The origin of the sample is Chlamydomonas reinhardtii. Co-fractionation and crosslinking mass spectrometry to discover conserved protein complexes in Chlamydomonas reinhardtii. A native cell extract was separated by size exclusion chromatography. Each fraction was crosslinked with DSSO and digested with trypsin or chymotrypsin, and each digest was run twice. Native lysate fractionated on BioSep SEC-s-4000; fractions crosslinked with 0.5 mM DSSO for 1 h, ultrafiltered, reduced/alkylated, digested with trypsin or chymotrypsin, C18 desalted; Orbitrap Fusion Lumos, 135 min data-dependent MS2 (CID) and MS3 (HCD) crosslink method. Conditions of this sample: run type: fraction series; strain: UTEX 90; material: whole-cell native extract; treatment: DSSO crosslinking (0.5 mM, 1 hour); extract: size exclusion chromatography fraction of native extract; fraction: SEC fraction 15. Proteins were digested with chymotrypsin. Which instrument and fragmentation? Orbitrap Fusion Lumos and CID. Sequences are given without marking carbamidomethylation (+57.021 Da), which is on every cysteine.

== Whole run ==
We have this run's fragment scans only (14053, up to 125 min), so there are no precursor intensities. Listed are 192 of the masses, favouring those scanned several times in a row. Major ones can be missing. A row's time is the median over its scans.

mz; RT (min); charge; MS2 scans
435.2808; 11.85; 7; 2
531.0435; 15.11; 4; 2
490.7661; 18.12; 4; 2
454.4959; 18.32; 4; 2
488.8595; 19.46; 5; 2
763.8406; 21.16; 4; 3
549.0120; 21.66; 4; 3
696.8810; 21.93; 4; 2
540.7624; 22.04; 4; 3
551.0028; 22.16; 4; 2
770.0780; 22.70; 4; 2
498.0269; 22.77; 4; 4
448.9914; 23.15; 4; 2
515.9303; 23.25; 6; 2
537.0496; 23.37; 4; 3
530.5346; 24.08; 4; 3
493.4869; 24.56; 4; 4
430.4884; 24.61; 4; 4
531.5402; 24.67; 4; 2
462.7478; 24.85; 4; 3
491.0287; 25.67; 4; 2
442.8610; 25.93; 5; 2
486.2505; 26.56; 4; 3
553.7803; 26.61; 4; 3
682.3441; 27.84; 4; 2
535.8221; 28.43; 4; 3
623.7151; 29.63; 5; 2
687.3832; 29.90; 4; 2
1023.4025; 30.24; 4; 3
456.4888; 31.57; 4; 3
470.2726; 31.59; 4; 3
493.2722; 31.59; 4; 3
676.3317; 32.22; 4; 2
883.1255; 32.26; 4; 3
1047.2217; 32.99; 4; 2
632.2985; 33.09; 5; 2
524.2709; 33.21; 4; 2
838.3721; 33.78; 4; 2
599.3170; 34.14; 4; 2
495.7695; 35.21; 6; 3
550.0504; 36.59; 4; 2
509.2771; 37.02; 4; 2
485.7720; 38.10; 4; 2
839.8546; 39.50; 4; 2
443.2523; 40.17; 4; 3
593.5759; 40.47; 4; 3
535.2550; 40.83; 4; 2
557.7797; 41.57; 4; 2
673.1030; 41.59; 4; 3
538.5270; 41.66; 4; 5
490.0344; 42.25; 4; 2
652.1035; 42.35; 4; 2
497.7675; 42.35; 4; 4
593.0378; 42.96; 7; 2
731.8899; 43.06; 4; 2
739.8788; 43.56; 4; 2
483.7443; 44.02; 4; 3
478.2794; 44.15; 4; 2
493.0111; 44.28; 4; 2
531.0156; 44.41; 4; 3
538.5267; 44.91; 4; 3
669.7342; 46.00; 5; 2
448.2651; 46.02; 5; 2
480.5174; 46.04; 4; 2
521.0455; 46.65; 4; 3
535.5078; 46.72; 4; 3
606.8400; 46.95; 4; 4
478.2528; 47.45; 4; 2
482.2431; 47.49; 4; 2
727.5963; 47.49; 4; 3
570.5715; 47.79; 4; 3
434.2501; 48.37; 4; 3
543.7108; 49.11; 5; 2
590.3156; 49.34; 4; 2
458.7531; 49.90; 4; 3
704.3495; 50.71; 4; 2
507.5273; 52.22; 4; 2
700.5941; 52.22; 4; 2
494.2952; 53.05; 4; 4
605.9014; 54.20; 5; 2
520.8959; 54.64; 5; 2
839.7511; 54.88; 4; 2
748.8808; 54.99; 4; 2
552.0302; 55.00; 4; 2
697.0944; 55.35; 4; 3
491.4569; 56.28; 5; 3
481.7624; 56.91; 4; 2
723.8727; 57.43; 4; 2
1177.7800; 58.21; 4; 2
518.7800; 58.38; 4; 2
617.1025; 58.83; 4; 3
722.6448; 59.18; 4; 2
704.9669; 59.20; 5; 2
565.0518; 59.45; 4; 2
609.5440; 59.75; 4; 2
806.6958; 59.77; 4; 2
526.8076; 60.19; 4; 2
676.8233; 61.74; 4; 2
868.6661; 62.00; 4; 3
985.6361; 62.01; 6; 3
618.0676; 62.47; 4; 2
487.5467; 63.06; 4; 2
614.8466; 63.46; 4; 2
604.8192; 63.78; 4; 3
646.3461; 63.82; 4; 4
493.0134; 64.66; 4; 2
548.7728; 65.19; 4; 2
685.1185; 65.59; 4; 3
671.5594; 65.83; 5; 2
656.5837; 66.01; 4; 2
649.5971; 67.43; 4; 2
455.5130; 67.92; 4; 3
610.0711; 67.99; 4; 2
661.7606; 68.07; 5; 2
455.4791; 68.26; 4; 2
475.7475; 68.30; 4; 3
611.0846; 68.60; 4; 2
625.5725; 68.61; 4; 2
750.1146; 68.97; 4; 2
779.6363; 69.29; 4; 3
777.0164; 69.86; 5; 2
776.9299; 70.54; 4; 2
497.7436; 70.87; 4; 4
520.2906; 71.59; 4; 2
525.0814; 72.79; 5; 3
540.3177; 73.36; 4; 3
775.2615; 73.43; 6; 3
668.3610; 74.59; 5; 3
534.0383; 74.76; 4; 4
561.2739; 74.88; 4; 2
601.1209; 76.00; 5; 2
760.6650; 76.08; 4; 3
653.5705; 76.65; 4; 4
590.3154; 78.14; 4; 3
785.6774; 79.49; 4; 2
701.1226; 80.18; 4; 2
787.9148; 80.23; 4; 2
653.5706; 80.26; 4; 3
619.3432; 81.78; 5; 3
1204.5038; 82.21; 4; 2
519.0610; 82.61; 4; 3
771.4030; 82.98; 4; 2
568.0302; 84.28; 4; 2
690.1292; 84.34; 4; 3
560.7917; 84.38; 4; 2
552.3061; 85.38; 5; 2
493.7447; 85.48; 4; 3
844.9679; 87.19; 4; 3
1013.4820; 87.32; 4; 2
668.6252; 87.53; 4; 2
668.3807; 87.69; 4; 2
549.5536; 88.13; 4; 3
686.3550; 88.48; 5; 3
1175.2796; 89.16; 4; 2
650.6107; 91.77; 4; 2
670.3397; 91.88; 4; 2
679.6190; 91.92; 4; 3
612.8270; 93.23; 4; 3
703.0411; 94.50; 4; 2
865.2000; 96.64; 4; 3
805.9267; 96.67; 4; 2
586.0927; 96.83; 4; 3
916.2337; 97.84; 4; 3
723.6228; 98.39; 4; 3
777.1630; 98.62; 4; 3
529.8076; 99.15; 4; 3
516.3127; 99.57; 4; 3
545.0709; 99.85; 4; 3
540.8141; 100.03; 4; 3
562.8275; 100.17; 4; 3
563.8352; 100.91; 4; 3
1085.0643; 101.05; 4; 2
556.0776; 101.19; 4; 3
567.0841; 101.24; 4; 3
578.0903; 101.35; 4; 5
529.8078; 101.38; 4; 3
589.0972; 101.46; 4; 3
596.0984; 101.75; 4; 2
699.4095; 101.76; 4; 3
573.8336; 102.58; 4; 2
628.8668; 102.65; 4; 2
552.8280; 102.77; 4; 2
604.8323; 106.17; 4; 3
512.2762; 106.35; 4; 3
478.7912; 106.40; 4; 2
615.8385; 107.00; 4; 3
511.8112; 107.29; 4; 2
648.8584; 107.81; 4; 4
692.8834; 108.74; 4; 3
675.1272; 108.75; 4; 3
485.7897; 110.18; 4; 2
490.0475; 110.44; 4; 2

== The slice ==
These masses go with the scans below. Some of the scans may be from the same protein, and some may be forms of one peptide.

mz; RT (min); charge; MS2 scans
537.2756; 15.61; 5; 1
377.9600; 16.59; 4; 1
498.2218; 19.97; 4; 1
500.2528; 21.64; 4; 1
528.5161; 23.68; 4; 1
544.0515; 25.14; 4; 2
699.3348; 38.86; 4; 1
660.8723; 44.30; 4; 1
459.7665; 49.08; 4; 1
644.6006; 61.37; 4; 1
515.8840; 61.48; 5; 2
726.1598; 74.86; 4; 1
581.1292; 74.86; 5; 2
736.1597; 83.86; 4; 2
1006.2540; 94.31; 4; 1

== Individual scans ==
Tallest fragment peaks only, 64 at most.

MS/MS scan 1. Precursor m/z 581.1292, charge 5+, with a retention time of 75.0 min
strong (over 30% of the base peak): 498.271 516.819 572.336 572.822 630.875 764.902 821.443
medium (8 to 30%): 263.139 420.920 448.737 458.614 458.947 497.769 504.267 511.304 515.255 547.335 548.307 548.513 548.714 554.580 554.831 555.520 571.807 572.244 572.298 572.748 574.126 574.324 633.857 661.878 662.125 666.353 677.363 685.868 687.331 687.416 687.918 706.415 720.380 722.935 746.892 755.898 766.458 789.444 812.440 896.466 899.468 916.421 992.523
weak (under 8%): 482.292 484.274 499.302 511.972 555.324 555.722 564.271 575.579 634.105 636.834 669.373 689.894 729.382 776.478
What each peak is: 547.335 = y4+, 776.478 = y6+, 516.819 = y9++, 630.875 = y11++, 420.920 = y11+++, 687.416 = y12++, 458.614 = y12+++, 722.935 = y13++, 482.292 = y13+++, 766.458 = y14++, 511.304 = y14+++, 555.324 = y25^5, 687.331 = b6+, 685.868 = b12++, 729.382 = b13++, 764.902 = b14++, 821.443 = b15++, 572.336 = y10-H2O++, 572.822 = y10-NH3++, 720.380 = b13-H2O++, 755.898 = b14-H2O++, 812.440 = b15-H2O++, 458.947 = y12+++ iso1, 555.520 = y25^5 iso1, 555.722 = y25^5 iso2, 687.918 = y12++ iso1
Proposed sequence: [Acetyl]-SKISNDVLRESVSALVEGAKTKPRKF 90%

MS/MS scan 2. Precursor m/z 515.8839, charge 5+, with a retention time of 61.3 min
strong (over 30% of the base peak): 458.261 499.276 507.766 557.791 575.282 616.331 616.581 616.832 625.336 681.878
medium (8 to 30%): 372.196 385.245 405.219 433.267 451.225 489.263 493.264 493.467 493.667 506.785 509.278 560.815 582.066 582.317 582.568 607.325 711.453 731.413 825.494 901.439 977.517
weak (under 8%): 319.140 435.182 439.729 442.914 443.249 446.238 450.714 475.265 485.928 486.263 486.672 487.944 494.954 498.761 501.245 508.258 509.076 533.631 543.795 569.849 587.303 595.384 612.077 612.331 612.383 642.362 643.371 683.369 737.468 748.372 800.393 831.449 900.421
What each peak is: 560.815 = y10++, 625.336 = y11++, 681.878 = y12++, 731.413 = y13++, 487.944 = y13+++, 533.631 = y14+++, 642.362 = y17+++, 493.264 = y21^5, 439.729 = b7++, 977.517 = b8+, 489.263 = b8++, 557.791 = b9++, 372.196 = b9+++, 607.325 = b10++, 405.219 = b10+++, 442.914 = b11+++, 485.928 = b12+++, 616.331 = y11-H2O++, 443.249 = int VLET, 486.263 = b12+++ iso1, 493.467 = y21^5 iso1, 493.667 = y21^5 iso2, 616.832 = y11-H2O++ iso1
Proposed sequence: IHRDENLVHVLETQRAAGRTLF 90%

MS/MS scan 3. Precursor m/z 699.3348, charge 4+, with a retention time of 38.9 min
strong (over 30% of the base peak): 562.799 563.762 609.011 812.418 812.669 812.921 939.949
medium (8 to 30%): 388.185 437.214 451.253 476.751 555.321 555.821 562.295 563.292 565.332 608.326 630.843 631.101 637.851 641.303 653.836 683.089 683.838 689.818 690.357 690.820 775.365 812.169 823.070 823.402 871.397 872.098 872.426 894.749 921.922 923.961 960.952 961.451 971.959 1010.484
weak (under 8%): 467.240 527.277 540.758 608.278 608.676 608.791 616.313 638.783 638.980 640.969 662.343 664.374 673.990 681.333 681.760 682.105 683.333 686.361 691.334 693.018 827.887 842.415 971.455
What each peak is: 775.365 = y6+, 388.185 = y6++, 827.887 = y14++, 871.397 = y15++, 921.922 = y16++, 971.455 = y17++, 476.751 = b8++, 527.277 = b9++, 960.952 = b17++, 640.969 = b17+++, 1010.484 = b18++, 673.990 = b18+++, 683.333 = prec-CH4SO++++, 961.451 = b17++ iso1, 971.959 = y17++ iso1
Proposed sequence: LDKVHMEVTSAM[Oxidation]PHEAQVPECEKL 90%

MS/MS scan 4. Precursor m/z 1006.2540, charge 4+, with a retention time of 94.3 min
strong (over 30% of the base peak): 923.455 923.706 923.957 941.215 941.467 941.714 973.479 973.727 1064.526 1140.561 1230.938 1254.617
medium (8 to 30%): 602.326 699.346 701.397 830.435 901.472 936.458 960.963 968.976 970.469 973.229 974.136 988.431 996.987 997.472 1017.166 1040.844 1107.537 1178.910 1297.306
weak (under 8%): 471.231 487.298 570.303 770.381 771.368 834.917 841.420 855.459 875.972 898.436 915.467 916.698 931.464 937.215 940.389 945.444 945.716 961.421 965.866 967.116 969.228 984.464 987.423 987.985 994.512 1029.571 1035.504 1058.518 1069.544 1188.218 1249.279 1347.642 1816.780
What each peak is: 487.298 = y4+, 602.326 = y5+, 701.397 = y6+, 830.435 = y7+, 901.472 = y8+, 1347.642 = b28++, 936.458 = b29+++, 1017.166 = b31+++, 1040.844 = b32+++, 1064.526 = b33+++, 1107.537 = b34+++, 1140.561 = b35+++, 1178.910 = b36+++, 1230.938 = b37+++, 1254.617 = b38+++, 1297.306 = b39+++, 471.231 = int RDAQ
Proposed sequence: SIAQEAAAAANGGAKGPEAEEATRDAQQLLEAAEVDRAQL via the M+1 peak 85%; alternatively something unlisted 15%

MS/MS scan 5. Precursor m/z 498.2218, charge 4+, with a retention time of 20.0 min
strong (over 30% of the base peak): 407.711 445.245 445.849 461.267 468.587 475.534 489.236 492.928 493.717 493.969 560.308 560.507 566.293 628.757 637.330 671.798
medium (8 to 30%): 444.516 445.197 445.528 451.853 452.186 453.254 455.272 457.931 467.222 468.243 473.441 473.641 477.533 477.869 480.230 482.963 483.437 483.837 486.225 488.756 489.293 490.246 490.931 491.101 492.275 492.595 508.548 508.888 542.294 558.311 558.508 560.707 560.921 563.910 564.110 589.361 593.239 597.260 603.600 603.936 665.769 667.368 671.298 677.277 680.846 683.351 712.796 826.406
What each peak is: 467.222 = y3+, 566.293 = y4+, 637.330 = y5+, 563.910 = y14+++, 597.260 = b11++, 677.277 = b12++, 451.853 = b12+++, 712.796 = b13++, 475.534 = b13+++, 508.548 = b14+++, 603.600 = b16+++, 493.717 = prec-H2O++++, 493.969 = prec-NH3++++, 452.186 = b12+++ iso1, 603.936 = b16+++ iso1
Proposed sequence: SGRRMCDATGTCAVREY 90%

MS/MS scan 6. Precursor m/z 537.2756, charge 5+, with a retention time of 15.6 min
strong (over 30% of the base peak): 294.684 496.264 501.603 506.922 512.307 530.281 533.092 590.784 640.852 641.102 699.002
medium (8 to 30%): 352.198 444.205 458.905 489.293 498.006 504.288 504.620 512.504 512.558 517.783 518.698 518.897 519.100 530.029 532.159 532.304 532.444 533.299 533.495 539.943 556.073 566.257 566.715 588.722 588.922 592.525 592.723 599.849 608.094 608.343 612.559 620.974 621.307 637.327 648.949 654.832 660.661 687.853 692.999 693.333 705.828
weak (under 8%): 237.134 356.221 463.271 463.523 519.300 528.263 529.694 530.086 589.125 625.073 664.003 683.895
What each peak is: 489.293 = y3+, 294.684 = y4++, 352.198 = y5++, 687.853 = y11++, 458.905 = y11+++, 501.603 = y12+++, 539.943 = y13+++, 620.974 = y16+++, 237.134 = b2+, 566.257 = b5+, 590.784 = b11++, 654.832 = b12++, 660.661 = b18+++, 699.002 = b19+++, 621.307 = y16+++ iso1
Proposed sequence: HVEAEKKGADDKPTKTEDDVKRW 90%

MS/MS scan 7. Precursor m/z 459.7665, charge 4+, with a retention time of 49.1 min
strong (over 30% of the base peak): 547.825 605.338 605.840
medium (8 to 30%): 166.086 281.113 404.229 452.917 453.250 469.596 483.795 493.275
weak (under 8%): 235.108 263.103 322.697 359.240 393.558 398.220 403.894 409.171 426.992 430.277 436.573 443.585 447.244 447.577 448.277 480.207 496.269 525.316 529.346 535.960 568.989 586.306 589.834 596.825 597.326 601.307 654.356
What each peak is: 359.240 = y3+, 430.277 = y4+, 529.346 = y5+, 525.316 = b10++, 589.834 = b11++, 393.558 = b11+++, 654.356 = b12++, 436.573 = b12+++, 469.596 = b13+++, 493.275 = b14+++, 568.989 = b16+++
Proposed sequence: TRLPARGTPVEEVAARL 90%

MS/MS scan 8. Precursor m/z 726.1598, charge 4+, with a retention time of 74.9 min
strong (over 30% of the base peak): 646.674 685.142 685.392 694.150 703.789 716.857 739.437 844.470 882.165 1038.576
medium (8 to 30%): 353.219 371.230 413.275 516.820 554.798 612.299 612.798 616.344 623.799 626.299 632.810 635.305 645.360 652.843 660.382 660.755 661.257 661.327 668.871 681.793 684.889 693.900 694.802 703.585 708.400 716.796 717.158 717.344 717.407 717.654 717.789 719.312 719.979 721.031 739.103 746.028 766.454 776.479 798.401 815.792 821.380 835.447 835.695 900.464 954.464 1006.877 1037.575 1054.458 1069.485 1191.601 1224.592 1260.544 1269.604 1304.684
The same neutral mass as scan 1, in a different charge state and at about the same time. The peaks in common include scan 1's y6+, y9++ and y14++.
What each peak is: 776.479 = y6+, 516.820 = y9++, 766.454 = y14++, 739.103 = y20+++, 844.470 = y23+++, 882.165 = y24+++, 693.900 = y25++++, 371.230 = b3+, 353.219 = b3-H2O+, 1037.575 = b9-H2O+, 694.150 = y25++++ iso1, 739.437 = y20+++ iso1
Proposed sequence: [Acetyl]-SKISNDVLRESVSALVEGAKTKPRKF 85%; alternatively something unlisted 15%

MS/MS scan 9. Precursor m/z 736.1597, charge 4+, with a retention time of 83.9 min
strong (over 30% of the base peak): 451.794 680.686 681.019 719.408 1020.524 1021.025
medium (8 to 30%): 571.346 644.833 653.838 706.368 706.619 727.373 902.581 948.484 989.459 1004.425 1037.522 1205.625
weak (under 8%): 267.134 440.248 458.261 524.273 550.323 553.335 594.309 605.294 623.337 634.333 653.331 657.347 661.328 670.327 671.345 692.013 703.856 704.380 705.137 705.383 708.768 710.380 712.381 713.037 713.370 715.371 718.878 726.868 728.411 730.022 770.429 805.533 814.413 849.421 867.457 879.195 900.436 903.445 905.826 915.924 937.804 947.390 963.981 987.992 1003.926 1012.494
What each peak is: 805.533 = y7+, 902.581 = y8+, 451.794 = y8++, 963.981 = b18++, 1020.524 = b19++, 680.686 = b19+++, 713.037 = b20+++, 681.019 = b19+++ iso1, 713.370 = b20+++ iso1, 1021.025 = b19++ iso1
Proposed sequence: GSHPPPRRGSVPLWTDDAIPPLPRLPL 60%; alternatively something unlisted 40%

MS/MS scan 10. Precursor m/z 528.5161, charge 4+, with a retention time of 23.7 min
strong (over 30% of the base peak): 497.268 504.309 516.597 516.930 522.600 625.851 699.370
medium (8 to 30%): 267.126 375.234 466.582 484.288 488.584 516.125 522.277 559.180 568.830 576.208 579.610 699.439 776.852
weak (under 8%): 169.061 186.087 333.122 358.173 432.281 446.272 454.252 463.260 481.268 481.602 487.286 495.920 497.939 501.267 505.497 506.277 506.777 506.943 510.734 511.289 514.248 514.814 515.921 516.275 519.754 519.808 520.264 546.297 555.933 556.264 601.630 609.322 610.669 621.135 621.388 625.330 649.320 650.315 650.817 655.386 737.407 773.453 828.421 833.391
What each peak is: none made
Proposed sequence: none found

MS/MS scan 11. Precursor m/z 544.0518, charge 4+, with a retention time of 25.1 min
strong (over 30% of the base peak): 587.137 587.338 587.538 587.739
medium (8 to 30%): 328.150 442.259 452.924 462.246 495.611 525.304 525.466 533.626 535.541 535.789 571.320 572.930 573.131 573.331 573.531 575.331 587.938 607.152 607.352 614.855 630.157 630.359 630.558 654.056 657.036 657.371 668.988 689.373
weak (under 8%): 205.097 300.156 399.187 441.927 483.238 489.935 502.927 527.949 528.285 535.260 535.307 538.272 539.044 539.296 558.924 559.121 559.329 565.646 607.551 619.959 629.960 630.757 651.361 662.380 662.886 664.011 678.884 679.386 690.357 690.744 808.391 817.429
What each peak is: 205.097 = y1+, 462.246 = y3+, 575.331 = y4+, 689.373 = y5+, 817.429 = y6+, 614.855 = b11++, 678.884 = b12++, 452.924 = b12+++, 495.611 = b13+++, 533.626 = b14+++, 571.320 = b15+++, 657.036 = b17+++, 657.371 = b17+++ iso1, 679.386 = b12++ iso1
Proposed sequence: LRSKTKLSDAQQQNITRW 90%

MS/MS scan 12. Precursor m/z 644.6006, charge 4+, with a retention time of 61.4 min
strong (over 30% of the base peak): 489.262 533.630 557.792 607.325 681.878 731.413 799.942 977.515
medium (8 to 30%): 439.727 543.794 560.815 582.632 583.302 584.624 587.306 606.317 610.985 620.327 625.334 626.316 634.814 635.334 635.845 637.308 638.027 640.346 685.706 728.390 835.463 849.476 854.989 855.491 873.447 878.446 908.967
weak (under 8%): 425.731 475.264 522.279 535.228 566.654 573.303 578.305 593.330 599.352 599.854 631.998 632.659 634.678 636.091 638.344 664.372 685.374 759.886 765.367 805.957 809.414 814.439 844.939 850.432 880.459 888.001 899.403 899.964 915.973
Same neutral mass as scan 2, at another charge and at about the same time. The peaks in common include scan 2's b8++, b9++, b10++, y10++, y11++, y12++, y13++ and y14+++.
What each peak is: 664.372 = y6+, 560.815 = y10++, 625.334 = y11++, 681.878 = y12++, 731.413 = y13++, 799.942 = y14++, 533.630 = y14+++, 849.476 = y15++, 566.654 = y15+++, 685.374 = y18+++, 522.279 = b4+, 765.367 = b6+, 878.446 = b7+, 439.727 = b7++, 977.515 = b8+, 489.262 = b8++, 557.792 = b9++, 607.325 = b10++, 728.390 = b12++, 640.346 = prec-NH3++++, 685.706 = y18+++ iso1
Proposed sequence: IHRDENLVHVLETQRAAGRTLF 90%

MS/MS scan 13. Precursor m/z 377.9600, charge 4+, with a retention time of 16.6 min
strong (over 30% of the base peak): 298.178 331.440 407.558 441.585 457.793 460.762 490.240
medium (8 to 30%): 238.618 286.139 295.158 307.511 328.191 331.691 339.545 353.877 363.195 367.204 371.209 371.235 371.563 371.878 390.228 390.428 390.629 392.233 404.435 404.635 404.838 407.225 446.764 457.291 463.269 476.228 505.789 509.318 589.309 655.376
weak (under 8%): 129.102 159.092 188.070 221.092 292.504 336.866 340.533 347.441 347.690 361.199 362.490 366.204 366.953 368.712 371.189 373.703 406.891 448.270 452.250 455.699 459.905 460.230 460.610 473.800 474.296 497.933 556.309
What each peak is: 361.199 = y2+, 490.240 = y3+, 589.309 = y4+, 295.158 = y4++, 371.235 = b3+, 392.233 = b7++, 460.762 = b8++, 307.511 = b8+++, 340.533 = b9+++, 452.250 = b8-NH3++, 373.703 = prec-NH3++++, 159.092 = immonium W
Proposed sequence: RITARGQHVERW 90%

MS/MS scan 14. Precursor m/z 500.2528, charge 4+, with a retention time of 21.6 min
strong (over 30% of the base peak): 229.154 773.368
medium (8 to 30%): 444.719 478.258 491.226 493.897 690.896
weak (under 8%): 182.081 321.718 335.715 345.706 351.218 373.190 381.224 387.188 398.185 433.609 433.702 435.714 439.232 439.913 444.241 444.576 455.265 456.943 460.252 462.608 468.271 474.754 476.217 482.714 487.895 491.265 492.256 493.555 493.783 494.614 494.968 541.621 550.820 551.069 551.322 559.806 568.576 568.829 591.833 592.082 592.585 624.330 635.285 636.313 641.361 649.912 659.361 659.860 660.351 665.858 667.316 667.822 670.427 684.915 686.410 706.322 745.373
What each peak is: 439.232 = y8++, 474.754 = y9++, 559.806 = y11++, 624.330 = y12++, 476.217 = b9++
Proposed sequence: RGHEDGVEAVAASPSGRRF 90%

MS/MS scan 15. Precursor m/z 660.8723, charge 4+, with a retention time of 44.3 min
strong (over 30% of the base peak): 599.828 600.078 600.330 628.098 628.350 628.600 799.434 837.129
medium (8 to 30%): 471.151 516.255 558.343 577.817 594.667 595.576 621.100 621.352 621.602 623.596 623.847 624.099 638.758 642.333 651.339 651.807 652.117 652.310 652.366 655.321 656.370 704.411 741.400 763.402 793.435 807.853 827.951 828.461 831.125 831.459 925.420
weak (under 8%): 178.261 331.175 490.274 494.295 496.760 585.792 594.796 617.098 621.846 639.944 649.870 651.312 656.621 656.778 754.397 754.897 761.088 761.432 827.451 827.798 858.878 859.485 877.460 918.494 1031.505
What each peak is: 859.485 = y7+, 494.295 = y8++, 558.343 = y9++, 577.817 = b9++, 642.333 = b10++, 763.402 = b12++, 827.451 = b13++, 594.667 = b14+++, 628.350 = b15+++, 761.088 = b18+++, 799.434 = b19+++, 837.129 = b20+++, 754.397 = b12-H2O++, 656.370 = prec-H2O++++, 656.621 = prec-NH3++++, 754.897 = b12-H2O++ iso1, 827.951 = b13++ iso1
Proposed sequence: ELEIKRRNDEIEKKTREIDIL 90%

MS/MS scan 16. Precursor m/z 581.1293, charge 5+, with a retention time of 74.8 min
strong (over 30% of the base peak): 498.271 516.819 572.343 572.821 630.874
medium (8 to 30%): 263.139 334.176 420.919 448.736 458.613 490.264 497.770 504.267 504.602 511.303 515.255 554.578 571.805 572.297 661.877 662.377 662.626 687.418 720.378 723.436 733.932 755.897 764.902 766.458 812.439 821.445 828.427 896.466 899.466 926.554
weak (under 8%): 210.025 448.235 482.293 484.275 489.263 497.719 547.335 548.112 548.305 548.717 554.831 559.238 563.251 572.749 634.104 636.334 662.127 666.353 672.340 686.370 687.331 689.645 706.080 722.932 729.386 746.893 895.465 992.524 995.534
Same precursor as scan 1 and at about the same time. Recurring here: scan 1's y11++, y11+++, y12++, y12+++, y13++, y13+++, y14++ and y14+++.
What each peak is: 547.335 = y4+, 516.819 = y9++, 630.874 = y11++, 420.919 = y11+++, 687.418 = y12++, 458.613 = y12+++, 722.932 = y13++, 482.293 = y13+++, 766.458 = y14++, 511.303 = y14+++, 706.080 = y19+++, 687.331 = b6+, 636.334 = b11++, 729.386 = b13++, 764.902 = b14++, 821.445 = b15++, 572.821 = y10-NH3++, 720.378 = b13-H2O++, 755.897 = b14-H2O++, 812.439 = b15-H2O++, 723.436 = y13++ iso1
Proposed sequence: [Acetyl]-SKISNDVLRESVSALVEGAKTKPRKF 90%

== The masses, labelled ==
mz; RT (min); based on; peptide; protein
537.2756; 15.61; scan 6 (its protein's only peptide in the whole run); HVEAEKKGADDKPTKTEDDVKRW; SKP1-like protein (A8IJ79) (rests on one peptide)
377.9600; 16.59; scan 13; RITARGQHVERW; Uncharacterized protein (A0A2K3DKY9)
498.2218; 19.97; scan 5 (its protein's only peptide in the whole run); SGRRMCDATGTCAVREY; Peptidase M11 gametolysin domain-containing protein (A0A2K3DP12) (rests on one peptide)
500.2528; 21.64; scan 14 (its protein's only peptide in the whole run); RGHEDGVEAVAASPSGRRF; CHLREDRAFT_128420 (rests on one peptide)
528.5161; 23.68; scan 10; unassigned; -
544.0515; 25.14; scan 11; LRSKTKLSDAQQQNITRW; Uncharacterized protein (A8IZ88)
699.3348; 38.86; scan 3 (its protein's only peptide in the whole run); LDKVHMEVTSAM[Oxidation]PHEAQVPECEKL; Apple domain-containing protein (A0A2K3DEP4) (rests on one peptide)
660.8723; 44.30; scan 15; ELEIKRRNDEIEKKTREIDIL; FAP172
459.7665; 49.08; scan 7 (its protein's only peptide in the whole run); TRLPARGTPVEEVAARL; sphinganine-1-phosphate aldolase (A0A2K3DVY2) (rests on one peptide)
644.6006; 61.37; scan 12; IHRDENLVHVLETQRAAGRTLF; 5'-nucleotidase (A0A2K3DBK2)
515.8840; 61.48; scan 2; IHRDENLVHVLETQRAAGRTLF; 5'-nucleotidase (A0A2K3DBK2)
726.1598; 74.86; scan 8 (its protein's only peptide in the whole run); [Acetyl]-SKISNDVLRESVSALVEGAKTKPRKF; RPL10A (rests on one peptide)
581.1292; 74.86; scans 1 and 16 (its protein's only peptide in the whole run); [Acetyl]-SKISNDVLRESVSALVEGAKTKPRKF; RPL10A (rests on one peptide)
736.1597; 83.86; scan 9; GSHPPPRRGSVPLWTDDAIPPLPRLPL (uncertain); 5'-nucleotidase (A0A2K3DBK2), if the peptide is right
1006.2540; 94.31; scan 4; SIAQEAAAAANGGAKGPEAEEATRDAQQLLEAAEVDRAQL via the M+1 peak; 5'-nucleotidase (A0A2K3DBK2)

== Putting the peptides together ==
- Scans 2, 4 and 12: 2 peptides of 5'-nucleotidase (CHLRE_10g456900v5, A0A2K3DBK2). These scans cover residues 351-372 and 587-626 of its 724 residues. Scan 9 may belong here too.